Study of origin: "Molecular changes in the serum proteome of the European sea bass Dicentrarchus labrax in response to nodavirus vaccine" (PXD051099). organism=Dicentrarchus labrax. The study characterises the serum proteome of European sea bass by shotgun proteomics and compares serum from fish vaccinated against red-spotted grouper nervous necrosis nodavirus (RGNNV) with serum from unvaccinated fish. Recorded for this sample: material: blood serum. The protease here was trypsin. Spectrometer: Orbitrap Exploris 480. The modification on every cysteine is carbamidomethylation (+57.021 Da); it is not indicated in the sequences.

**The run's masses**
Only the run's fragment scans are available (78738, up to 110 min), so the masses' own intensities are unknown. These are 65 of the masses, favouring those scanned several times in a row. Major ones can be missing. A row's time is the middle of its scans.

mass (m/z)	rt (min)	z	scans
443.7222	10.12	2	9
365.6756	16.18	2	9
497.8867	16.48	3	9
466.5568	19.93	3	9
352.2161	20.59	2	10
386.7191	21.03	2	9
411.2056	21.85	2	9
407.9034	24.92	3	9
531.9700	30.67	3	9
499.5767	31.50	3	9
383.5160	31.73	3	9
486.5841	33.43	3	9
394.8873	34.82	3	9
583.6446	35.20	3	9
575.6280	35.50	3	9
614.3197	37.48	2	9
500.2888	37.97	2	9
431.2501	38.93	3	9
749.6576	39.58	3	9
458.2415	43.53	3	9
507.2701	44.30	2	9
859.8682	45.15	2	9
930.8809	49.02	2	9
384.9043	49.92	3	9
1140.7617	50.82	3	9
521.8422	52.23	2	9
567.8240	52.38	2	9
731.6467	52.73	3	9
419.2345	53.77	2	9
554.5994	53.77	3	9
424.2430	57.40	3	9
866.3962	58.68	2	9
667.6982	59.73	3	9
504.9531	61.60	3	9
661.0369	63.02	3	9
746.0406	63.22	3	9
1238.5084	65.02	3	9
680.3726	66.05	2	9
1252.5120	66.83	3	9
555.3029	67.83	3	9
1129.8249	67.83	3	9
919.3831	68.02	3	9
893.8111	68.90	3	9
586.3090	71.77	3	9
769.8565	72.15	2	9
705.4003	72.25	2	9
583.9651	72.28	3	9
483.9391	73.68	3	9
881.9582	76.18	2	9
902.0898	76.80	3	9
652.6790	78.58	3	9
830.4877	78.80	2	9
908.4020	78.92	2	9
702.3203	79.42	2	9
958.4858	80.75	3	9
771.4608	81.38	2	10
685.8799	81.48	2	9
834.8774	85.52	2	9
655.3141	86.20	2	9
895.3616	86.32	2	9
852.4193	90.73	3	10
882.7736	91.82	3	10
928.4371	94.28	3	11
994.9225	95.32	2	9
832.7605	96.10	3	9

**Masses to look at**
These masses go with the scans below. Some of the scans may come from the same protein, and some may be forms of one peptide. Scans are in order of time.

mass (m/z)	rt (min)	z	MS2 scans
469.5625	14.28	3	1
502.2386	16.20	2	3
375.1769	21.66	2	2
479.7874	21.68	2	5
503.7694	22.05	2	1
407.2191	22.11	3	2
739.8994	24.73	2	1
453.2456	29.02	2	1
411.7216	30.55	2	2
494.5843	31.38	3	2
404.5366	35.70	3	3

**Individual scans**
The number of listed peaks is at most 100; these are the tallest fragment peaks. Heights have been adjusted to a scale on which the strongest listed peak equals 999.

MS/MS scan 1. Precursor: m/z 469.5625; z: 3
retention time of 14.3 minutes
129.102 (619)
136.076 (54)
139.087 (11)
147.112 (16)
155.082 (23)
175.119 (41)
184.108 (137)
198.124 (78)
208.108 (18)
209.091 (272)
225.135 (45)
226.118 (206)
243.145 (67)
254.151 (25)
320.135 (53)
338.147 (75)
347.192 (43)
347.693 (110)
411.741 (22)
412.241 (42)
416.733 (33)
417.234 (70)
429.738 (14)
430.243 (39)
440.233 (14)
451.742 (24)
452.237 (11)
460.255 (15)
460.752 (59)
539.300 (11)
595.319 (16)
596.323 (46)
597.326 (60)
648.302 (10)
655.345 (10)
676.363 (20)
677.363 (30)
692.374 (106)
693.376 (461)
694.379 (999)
First choice: YSCKVTHGPETK, 60%
Protein: Beta-2-microglobulin (b2m, G9BBW4), if the peptide is right
Annotated peaks: y1 +K 147.11, y1-H2O 129.10, immonium Y 136.08

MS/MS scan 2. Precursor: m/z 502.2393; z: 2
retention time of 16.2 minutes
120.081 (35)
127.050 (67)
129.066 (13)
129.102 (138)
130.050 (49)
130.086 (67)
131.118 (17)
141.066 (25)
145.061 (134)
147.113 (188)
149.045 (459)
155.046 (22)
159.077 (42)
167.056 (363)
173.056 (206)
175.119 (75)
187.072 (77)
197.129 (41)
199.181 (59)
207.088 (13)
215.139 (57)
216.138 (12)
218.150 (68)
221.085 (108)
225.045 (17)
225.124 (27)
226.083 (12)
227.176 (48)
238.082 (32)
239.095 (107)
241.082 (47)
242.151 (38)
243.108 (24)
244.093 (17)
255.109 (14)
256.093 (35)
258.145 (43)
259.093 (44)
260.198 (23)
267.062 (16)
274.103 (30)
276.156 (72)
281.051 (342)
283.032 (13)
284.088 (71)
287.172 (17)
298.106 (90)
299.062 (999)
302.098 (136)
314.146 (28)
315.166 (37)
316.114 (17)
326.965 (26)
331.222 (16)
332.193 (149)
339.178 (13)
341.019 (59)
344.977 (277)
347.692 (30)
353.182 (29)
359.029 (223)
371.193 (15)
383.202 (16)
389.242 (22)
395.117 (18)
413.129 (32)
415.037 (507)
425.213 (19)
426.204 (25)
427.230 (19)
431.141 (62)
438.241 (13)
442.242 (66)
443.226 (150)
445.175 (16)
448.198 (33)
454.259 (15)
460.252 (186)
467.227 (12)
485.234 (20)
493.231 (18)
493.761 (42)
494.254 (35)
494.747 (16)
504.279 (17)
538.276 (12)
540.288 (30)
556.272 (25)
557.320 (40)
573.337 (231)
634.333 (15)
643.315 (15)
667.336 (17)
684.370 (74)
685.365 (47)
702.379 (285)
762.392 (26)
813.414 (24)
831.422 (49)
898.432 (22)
First choice: DGEEIQNAK, 99%
Protein: Beta-2-microglobulin (b2m, G9BBW4)
Annotated peaks: y1 +K 147.11, y2 +A 218.15, y3 +N 332.19, y4 +Q 460.25, y5 +I 573.34, y5^2+ 287.17, y6 +E 702.38, y7 +E 831.42, b2 +DG 173.06, b3 +E 302.10, b4 +E 431.14, y1-H2O 129.10, y1-NH3 130.09, y3-NH3 315.17, y4-H2O 442.24, y4-NH3 443.23, y6-H2O 684.37, y7-H2O 813.41, b2-H2O 155.05, b3-H2O 284.09, b4-H2O 413.13, a2 145.06, a3 274.10, p-H2O^2+ 493.23, int GEE-H2O 298.11, int QNA 314.15, int GEE 316.11, int EIQ-H2O 353.18, int EIQ 371.19, int IQNA 427.23, int EIQN 485.23

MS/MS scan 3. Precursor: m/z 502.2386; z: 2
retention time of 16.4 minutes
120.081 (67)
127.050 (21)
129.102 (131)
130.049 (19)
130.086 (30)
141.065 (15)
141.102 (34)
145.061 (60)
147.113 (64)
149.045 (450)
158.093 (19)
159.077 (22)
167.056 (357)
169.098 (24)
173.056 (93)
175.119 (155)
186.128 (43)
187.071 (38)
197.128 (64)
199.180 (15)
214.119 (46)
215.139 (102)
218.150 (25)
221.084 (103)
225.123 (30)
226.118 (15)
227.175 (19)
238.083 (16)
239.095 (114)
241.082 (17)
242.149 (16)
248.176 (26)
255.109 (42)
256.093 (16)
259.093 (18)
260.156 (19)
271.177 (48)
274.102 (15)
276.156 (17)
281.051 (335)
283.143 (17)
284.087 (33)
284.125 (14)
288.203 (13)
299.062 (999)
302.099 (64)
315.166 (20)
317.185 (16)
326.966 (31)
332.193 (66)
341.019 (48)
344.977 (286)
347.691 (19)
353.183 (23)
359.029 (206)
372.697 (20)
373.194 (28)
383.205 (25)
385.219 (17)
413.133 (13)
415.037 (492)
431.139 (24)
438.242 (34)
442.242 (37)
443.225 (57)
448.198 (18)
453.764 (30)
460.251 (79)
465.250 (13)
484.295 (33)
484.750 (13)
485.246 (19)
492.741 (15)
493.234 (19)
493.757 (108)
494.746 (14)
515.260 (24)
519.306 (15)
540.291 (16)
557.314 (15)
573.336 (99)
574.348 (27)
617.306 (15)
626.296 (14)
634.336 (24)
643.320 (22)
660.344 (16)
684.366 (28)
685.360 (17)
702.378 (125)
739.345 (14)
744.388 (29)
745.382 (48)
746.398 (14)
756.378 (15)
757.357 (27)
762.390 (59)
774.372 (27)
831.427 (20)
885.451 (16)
The same precursor as scan 2 and at about the same time. Shared peaks include that scan's b4, y1, y2, y3, y4, y5, y6 and y7.
First choice: DGEEIQNAK, 90%
Protein: Beta-2-microglobulin (b2m, G9BBW4)
Annotated peaks: y1 +K 147.11, y2 +A 218.15, y3 +N 332.19, y4 +Q 460.25, y5 +I 573.34, y6 +E 702.38, y7 +E 831.43, b2 +DG 173.06, b3 +E 302.10, b4 +E 431.14, y1-H2O 129.10, y1-NH3 130.09, y3-NH3 315.17, y4-H2O 442.24, y4-NH3 443.23, y6-H2O 684.37, b3-H2O 284.09, b4-H2O 413.13, a2 145.06, a3 274.10, p-H2O^2+ 493.23

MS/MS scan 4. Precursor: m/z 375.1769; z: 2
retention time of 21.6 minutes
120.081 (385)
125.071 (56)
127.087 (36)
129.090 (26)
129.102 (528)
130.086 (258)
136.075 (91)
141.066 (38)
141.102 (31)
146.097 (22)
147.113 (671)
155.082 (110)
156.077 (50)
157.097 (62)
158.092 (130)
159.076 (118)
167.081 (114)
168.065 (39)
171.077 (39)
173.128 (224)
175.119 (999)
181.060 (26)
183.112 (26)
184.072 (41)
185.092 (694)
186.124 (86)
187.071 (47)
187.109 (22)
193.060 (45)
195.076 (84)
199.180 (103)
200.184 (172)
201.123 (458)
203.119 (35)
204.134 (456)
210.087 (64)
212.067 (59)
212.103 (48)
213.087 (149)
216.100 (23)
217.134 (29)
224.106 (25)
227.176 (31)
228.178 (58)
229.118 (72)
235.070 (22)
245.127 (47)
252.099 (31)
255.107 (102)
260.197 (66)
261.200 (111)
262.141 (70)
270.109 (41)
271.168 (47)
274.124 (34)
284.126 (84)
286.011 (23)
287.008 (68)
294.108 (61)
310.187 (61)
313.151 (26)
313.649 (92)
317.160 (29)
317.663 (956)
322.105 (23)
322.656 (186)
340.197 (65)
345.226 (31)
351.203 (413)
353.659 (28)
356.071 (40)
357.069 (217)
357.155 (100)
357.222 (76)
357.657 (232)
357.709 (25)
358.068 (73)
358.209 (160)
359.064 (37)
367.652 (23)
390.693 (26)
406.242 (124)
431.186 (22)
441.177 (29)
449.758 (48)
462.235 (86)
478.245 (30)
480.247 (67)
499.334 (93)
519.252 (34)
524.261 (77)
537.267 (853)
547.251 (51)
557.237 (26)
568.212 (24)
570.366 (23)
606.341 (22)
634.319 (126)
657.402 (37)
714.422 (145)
First choice: DPGEFGK, 99%
Protein: Beta-2-microglobulin (b2m, G9BBW4)
Annotated peaks: y1 +K 147.11, y2 +G 204.13, y3 +F 351.20, y4 +E 480.25, y5 +G 537.27, y6 +P 634.32, y6^2+ 317.66, b2 +DP 213.09, b3 +G 270.11, y1-H2O 129.10, y1-NH3 130.09, y2-H2O 186.12, y2-NH3 187.11, y4-H2O 462.24, y5-H2O 519.25, b2-H2O 195.08, b3-H2O 252.10, a2 185.09, int PG-CO 127.09, int PG 155.08, int GE-CO 159.08, int GE 187.07, int PGE 284.13, immonium F 120.08

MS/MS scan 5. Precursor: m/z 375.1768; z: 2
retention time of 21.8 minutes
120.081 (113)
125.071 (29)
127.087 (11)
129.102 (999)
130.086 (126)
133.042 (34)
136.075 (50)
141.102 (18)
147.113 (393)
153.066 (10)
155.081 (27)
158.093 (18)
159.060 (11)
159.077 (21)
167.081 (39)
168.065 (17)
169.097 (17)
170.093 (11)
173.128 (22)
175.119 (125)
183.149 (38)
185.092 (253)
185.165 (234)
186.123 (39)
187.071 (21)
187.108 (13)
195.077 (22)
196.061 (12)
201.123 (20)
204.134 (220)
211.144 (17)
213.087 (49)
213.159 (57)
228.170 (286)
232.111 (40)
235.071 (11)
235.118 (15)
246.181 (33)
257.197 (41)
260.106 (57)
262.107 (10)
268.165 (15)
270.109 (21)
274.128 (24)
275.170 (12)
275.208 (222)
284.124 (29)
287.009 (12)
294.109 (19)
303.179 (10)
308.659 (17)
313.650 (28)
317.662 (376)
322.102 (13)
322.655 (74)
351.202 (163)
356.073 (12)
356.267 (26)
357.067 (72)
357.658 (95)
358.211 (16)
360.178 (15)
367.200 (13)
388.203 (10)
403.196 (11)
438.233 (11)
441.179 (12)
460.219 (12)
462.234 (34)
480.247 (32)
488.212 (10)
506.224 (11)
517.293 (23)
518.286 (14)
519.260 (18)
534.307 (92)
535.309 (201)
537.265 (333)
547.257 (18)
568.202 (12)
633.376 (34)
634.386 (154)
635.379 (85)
The same precursor as scan 4 and at about the same time. The peaks in common include scan 4's b2, b3, y1, y2, y3, y4, y5 and y6^2+.
First choice: DPGEFGK, 99%
Protein: Beta-2-microglobulin (b2m, G9BBW4)
Annotated peaks: y1 +K 147.11, y2 +G 204.13, y3 +F 351.20, y4 +E 480.25, y5 +G 537.27, y6^2+ +P 317.66, b2 +DP 213.09, b3 +G 270.11, y1-H2O 129.10, y1-NH3 130.09, y2-H2O 186.12, y2-NH3 187.11, y4-H2O 462.23, y4-NH3^2+ 232.11, y5-H2O 519.26, y6-H2O^2+ 308.66, b2-H2O 195.08, a2 185.09, int PGE 284.12, int PGEFG 488.21, immonium F 120.08

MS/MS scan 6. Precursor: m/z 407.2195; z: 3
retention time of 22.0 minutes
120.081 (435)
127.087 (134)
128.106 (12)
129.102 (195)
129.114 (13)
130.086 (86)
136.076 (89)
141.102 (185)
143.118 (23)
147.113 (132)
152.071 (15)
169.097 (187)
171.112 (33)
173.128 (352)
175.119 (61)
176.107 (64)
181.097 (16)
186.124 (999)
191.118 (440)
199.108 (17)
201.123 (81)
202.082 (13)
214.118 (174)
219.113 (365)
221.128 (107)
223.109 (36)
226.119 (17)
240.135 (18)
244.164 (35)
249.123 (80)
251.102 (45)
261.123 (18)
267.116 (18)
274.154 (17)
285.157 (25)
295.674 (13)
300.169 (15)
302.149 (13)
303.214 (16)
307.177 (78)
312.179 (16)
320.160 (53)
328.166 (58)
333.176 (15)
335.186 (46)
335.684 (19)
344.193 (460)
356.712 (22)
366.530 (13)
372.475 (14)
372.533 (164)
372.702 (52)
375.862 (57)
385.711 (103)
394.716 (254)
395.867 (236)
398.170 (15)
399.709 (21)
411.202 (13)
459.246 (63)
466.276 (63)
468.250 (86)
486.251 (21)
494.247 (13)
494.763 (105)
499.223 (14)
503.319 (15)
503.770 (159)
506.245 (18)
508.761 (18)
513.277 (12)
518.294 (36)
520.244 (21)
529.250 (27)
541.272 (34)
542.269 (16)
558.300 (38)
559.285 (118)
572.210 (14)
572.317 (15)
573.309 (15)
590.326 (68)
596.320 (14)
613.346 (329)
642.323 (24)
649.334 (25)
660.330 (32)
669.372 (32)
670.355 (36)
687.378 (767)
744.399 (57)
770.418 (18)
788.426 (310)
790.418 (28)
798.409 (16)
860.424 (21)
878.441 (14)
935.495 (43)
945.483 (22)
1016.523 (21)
First choice: NVAFTPTRGEK, 99%
Protein: Beta-2-microglobulin (b2m, G9BBW4)
Annotated peaks: y1 +K 147.11, y3 +GE 333.18, y5 +TR 590.33, y6 +P 687.38, y6^2+ 344.19, y7 +T 788.43, y7^2+ 394.72, y8 +F 935.50, y8^2+ 468.25, y9^2+ +A 503.77, b2 +NV 214.12, b3 +A 285.16, y1-H2O 129.10, y1-NH3 130.09, y5-H2O 572.32, y6-H2O 669.37, y6-NH3 670.36, y6-H2O^2+ 335.19, y6-NH3^2+ 335.68, y7-H2O 770.42, y7-H2O^2+ 385.71, y8-H2O^2+ 459.25, y9-H2O^2+ 494.76, a2 186.12, int VA-CO 143.12, int VA 171.11, int TP-H2O 181.10, int AF-CO 191.12, int TP 199.11, int AF 219.11, int FT-CO 221.13, int FT 249.12, int AFT-H2O 302.15, int AFT 320.16, int PTRGE 541.27, immonium F 120.08, immonium R 129.11

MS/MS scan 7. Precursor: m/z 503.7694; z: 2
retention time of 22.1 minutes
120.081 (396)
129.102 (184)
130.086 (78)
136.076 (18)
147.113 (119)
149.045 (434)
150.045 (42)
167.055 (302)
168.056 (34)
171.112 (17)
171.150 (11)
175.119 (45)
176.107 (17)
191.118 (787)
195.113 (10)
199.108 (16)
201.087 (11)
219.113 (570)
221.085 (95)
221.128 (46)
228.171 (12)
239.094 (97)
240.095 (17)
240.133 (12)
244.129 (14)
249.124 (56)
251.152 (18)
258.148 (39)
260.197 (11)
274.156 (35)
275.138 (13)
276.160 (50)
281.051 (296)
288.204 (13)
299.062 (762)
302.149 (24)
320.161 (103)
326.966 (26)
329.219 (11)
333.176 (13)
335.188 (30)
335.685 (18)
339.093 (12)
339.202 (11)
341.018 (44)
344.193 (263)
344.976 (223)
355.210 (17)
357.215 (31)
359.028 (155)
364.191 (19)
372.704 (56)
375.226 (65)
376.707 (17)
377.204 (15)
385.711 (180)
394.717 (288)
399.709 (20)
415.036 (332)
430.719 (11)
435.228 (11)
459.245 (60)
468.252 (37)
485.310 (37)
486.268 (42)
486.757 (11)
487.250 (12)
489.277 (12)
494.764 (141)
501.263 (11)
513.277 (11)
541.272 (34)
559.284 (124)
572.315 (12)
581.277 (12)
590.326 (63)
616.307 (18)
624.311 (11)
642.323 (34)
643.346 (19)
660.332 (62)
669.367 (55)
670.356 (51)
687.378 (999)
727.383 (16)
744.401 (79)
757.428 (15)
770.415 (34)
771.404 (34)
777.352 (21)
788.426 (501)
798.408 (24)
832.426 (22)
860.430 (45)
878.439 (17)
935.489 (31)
Against scan 6, the neutral mass is about 213.11 Da lighter. The peaks in common include that scan's y3, y5, y6, y6^2+, y7, y7^2+, y8 and y8^2+.
First choice: AFTPTRGEK, 99%
Protein: Beta-2-microglobulin (b2m, G9BBW4)
Annotated peaks: y1 +K 147.11, y3 +GE 333.18, y4 +R 489.28, y5 +T 590.33, y6 +P 687.38, y6^2+ 344.19, y7 +T 788.43, y7^2+ 394.72, y8 +F 935.49, y8^2+ 468.25, b2 +AF 219.11, b3 +T 320.16, b8 860.43, b8^2+ 430.72, y1-H2O 129.10, y1-NH3 130.09, y2-H2O 258.15, y5-H2O 572.32, y6-H2O 669.37, y6-NH3 670.36, y6-H2O^2+ 335.19, y7-H2O 770.42, y7-NH3 771.40, y7-H2O^2+ 385.71, y8-H2O^2+ 459.25, b3-H2O 302.15, a2 191.12, a8 832.43, p-H2O^2+ 494.76, int TP-CO 171.11, int TP 199.11, int FT-CO 221.13, int FT 249.12, int PTR 355.21, int PTRGE 541.27, immonium F 120.08

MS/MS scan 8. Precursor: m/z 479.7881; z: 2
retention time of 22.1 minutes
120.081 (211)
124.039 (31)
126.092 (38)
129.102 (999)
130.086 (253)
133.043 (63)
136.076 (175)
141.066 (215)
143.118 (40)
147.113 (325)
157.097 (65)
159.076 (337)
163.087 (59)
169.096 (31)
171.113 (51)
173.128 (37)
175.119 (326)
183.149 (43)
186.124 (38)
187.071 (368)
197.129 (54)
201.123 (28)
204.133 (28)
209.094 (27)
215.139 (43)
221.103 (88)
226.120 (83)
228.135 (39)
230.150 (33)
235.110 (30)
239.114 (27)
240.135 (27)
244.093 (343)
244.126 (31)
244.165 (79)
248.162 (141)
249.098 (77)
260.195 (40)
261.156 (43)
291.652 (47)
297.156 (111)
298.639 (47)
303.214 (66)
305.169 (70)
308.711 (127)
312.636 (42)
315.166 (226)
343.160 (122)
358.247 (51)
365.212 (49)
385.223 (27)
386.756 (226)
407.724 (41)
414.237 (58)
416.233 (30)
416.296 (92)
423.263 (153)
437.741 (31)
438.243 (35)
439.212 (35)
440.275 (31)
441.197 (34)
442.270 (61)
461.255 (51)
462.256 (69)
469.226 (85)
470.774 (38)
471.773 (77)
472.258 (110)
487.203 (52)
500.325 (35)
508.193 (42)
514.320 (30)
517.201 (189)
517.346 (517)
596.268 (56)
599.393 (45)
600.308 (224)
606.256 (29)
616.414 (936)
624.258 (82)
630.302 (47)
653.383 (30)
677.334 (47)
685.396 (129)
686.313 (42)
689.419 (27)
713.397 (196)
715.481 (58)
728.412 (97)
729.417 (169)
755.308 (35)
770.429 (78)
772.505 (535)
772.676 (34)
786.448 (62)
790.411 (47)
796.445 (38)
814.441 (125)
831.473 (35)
First choice: DQVSILRK, 45%
Protein: Uncharacterized protein (LOC127367284, A0A8C4I9L3), if the peptide is right
Annotated peaks: y1 +K 147.11, y2 +R 303.21, y3 +L 416.30, y5 +SI 616.41, y5^2+ 308.71, y6 +V 715.48, y6^2+ 358.25, b2 +DQ 244.09, b3 +V 343.16, y1-H2O 129.10, y1-NH3 130.09, y5-NH3 599.39, a3 315.17

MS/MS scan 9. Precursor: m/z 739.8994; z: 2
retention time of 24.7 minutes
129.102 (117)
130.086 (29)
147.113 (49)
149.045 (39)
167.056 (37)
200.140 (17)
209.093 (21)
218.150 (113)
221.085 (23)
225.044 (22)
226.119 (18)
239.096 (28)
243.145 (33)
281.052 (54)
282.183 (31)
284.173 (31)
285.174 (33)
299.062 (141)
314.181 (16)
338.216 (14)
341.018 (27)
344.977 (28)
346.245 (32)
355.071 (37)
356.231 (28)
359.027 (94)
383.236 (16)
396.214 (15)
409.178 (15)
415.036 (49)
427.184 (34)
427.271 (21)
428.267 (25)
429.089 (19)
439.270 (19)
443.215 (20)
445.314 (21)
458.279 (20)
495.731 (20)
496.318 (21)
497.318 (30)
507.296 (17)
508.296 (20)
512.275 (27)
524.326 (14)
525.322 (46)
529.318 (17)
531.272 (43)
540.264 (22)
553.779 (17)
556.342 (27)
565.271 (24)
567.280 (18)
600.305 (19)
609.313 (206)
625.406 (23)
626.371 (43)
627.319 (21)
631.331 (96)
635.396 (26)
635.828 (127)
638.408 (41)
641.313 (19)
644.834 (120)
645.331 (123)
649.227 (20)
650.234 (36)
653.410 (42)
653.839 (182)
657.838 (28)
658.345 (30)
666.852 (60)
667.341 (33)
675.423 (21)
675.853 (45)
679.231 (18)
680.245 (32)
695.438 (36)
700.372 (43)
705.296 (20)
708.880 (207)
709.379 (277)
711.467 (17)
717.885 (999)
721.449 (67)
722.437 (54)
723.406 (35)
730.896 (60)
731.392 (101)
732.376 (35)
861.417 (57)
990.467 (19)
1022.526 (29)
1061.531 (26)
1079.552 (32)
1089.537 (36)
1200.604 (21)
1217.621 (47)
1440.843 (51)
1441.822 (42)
First choice: no confident match

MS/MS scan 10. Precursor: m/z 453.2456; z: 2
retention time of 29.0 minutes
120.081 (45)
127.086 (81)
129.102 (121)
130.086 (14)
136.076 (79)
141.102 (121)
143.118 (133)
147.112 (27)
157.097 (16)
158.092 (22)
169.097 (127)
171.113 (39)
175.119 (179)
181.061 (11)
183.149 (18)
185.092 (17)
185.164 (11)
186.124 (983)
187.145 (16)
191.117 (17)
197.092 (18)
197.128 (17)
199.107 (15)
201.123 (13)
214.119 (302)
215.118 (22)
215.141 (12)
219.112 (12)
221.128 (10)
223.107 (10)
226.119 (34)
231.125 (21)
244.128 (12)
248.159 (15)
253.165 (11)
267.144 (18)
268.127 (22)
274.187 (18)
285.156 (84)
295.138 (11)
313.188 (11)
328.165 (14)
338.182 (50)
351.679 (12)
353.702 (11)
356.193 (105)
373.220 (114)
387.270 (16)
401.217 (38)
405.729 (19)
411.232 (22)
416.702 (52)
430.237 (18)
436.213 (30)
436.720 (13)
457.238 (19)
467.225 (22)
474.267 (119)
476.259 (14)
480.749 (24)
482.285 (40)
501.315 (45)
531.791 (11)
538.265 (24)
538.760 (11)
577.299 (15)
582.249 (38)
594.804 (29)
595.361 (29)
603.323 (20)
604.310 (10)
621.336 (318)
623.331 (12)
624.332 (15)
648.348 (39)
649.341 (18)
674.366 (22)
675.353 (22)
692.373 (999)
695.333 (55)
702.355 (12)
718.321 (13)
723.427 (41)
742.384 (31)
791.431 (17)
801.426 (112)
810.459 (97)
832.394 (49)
Relative to scan 6, the neutral mass is about 314.16 Da lighter. Shared peaks include that scan's b2 and b3. Moved by the same mass: that scan's y6 to 373.22 (y3 here), y7 to 474.27 (y4 here), y8 to 621.34 (y5 here).
First choice: NVAFTPTR, 99%
Protein: Beta-2-microglobulin (b2m, G9BBW4)
Annotated peaks: y1 +R 175.12, y3 +PT 373.22, y4 +T 474.27, y5 +F 621.34, y6 +A 692.37, b2 +NV 214.12, b3 +A 285.16, y1-NH3 158.09, y3-NH3 356.19, y4-NH3 457.24, y5-H2O 603.32, y5-NH3 604.31, y6-H2O 674.37, b2-NH3 197.09, b3-H2O 267.14, b3-NH3 268.13, a2 186.12, int AF-CO 191.12, int TP 199.11, int AF 219.11, immonium F 120.08
Likely also present: AVIDKHIDEYR/3 at m/z 453.57, with b2 171.11, y2 338.18, y3 467.23, y4 582.25, y5 695.33, y6 832.39

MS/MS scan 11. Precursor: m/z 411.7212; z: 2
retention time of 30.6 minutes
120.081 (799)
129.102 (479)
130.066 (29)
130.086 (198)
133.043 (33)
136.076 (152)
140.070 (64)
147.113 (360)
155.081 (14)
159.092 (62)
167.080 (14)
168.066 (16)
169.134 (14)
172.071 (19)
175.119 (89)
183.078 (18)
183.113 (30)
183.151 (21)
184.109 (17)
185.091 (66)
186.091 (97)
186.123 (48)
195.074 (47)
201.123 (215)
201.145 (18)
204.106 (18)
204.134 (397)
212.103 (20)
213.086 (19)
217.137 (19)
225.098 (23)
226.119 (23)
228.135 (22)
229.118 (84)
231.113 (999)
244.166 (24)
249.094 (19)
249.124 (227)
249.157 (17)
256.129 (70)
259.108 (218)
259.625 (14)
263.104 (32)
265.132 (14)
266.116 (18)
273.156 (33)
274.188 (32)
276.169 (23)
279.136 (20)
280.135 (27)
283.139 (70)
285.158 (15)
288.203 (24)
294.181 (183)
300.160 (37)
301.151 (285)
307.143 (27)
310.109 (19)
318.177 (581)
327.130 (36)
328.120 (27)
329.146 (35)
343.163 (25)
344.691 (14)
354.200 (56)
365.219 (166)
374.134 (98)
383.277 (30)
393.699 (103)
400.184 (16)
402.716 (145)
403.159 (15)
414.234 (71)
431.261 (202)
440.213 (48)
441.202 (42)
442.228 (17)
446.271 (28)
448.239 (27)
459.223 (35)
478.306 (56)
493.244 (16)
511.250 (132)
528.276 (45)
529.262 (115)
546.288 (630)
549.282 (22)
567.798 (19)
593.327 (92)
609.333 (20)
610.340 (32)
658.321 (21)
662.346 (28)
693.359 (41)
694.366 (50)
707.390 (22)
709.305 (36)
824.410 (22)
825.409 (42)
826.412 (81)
First choice: QTDLAFK, 99%
Protein: Beta-2-microglobulin (b2m, G9BBW4)
Annotated peaks: y1 +K 147.11, y2 +F 294.18, y3 +A 365.22, y4 +L 478.31, y5 +D 593.33, b5 529.26, y1-H2O 129.10, y1-NH3 130.09, y2-H2O 276.17, b2-H2O 212.10, b2-NH3 213.09, b3-H2O 327.13, b4-H2O 440.21, b4-NH3 441.20, b5-H2O 511.25, b6-H2O 658.32, p-H2O^2+ 402.72, immonium F 120.08

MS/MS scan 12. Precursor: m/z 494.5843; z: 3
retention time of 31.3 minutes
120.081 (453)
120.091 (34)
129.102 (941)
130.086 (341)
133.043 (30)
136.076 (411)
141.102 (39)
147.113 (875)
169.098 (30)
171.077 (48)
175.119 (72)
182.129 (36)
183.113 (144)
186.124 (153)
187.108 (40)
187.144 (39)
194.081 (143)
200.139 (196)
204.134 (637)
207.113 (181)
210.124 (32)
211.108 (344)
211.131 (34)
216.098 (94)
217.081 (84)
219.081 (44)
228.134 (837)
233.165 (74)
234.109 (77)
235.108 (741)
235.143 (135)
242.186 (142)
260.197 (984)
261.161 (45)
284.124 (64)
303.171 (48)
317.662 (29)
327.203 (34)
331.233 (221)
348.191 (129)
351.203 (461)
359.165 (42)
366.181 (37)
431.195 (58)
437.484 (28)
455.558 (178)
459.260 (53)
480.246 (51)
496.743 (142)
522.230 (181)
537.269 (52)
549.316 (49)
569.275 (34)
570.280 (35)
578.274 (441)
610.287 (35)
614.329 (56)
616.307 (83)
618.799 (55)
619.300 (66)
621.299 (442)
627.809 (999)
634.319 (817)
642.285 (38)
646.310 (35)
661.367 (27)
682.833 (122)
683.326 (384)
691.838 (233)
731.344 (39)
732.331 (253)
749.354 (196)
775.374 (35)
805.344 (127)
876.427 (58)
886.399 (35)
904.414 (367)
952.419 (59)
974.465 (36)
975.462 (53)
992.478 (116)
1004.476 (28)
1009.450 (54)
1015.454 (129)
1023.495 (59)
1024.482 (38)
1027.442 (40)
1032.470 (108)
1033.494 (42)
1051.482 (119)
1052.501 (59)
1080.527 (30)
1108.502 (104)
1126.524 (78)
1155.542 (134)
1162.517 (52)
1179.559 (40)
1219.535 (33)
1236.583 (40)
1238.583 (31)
Relative to scan 4, the neutral mass is about 732.39 Da heavier. Recurring here: scan 4's y1, y2, y3, y4, y5, y6 and y6^2+.
First choice: VQVYSRDPGEFGK, 99%
Protein: Beta-2-microglobulin (b2m, G9BBW4)
Annotated peaks: y1 +K 147.11, y2 +G 204.13, y3 +F 351.20, y4 +E 480.25, y5 +G 537.27, y6 +P 634.32, y6^2+ 317.66, y9 +SRD 992.48, y9^2+ 496.74, y10 +Y 1155.54, y10^2+ 578.27, y11^2+ +V 627.81, y12^2+ +Q 691.84, b2 +VQ 228.13, b3 +V 327.20, y1-H2O 129.10, y1-NH3 130.09, y2-H2O 186.12, y2-NH3 187.11, y6-H2O 616.31, y9-H2O 974.47, y10-H2O^2+ 569.28, y11-H2O^2+ 618.80, y11-NH3^2+ 619.30, y12-H2O^2+ 682.83, y12-NH3^2+ 683.33, b2-H2O 210.12, b2-NH3 211.11, a2 200.14, int PGE 284.12, int SRD 359.17, int PGEF 431.20, int YSRD 522.23, immonium F 120.08, immonium Y 136.08

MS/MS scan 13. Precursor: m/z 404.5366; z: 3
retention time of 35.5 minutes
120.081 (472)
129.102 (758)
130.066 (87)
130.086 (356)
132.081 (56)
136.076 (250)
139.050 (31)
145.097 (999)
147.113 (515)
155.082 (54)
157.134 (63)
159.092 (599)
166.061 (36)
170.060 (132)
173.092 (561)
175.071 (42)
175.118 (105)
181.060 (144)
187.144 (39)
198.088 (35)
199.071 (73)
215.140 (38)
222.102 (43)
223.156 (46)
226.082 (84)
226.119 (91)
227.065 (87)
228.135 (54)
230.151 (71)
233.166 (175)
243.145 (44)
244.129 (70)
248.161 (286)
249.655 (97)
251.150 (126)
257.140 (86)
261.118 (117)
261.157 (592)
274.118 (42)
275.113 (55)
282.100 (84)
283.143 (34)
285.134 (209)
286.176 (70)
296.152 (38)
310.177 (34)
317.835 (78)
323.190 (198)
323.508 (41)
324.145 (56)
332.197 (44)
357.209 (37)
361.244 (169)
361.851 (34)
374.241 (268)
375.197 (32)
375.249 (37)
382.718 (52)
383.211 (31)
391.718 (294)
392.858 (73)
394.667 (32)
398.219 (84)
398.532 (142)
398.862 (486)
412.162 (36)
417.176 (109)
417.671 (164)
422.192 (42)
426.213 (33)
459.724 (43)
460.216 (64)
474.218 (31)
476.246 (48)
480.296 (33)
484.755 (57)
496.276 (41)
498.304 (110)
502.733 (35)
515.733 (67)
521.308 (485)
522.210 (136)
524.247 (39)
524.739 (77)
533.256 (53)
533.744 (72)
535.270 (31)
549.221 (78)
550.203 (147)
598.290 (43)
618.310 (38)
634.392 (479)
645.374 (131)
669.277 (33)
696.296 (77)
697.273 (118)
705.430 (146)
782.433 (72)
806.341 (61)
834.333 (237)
First choice: QDWHFHLTK, 99%
Protein: Beta-2-microglobulin (b2m, G9BBW4)
Annotated peaks: y1 +K 147.11, y2 +T 248.16, y3 +L 361.24, y4 +H 498.30, y4^2+ 249.66, y5 +F 645.37, y5^2+ 323.19, y6 +H 782.43, y6^2+ 391.72, y7^2+ +W 484.76, y7^3+ 323.51, y8^3+ +D 361.85, b8^2+ 533.26, y1-H2O 129.10, y1-NH3 130.09, y2-H2O 230.15, y4-H2O 480.30, y6-H2O^2+ 382.72, y6-NH3^2+ 383.21, y7-NH3^2+ 476.25, b2-H2O 226.08, b2-NH3 227.07, b3-H2O 412.16, b4-H2O 549.22, b4-NH3 550.20, b4-H2O^2+ 275.11, b5-H2O 696.30, b5-NH3 697.27, b6-NH3 834.33, b6-H2O^2+ 417.18, b6-NH3^2+ 417.67, b7-NH3^2+ 474.22, b8-H2O^2+ 524.25, b8-NH3^2+ 524.74, p-H2O^3+ 398.53, p-NH3^3+ 398.86, int LT-CO 187.14, int LT 215.14, int HL-CO 223.16, int HL 251.15, int HF-CO 257.14, int HF 285.13, int WH-CO 296.15, int WH 324.15, int FHL 398.22, int HFH 422.19, immonium F 120.08, immonium W 159.09
Likely also present: TAIFINK/2 at m/z 403.74, with b2 173.09, y2 261.16, b3 286.18, y3 374.24, y4 521.31, y5 634.39, y6 705.43

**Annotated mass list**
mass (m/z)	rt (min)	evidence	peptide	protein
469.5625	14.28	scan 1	YSCKVTHGPETK (uncertain)	b2m, if the peptide is right
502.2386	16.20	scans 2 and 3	DGEEIQNAK	b2m
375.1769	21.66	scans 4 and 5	DPGEFGK	b2m
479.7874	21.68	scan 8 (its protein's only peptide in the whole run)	DQVSILRK (only a guess)	Uncharacterized protein (A0A8C4I9L3), if the peptide is right (rests on one peptide)
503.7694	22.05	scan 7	AFTPTRGEK	b2m
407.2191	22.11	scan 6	NVAFTPTRGEK	b2m
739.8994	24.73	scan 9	unknown	-
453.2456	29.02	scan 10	NVAFTPTR	b2m
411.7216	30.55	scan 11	QTDLAFK	b2m
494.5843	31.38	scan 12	VQVYSRDPGEFGK	b2m
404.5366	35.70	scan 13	QDWHFHLTK	b2m

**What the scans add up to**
- Scans 2, 3, 4, 5, 6, 7, 10, 11, 12 and 13: 8 peptides of Beta-2-microglobulin (b2m, G9BBW4). These scans cover residues 26-38 and 61-96 of its 116 residues. Scan 1 may belong here too.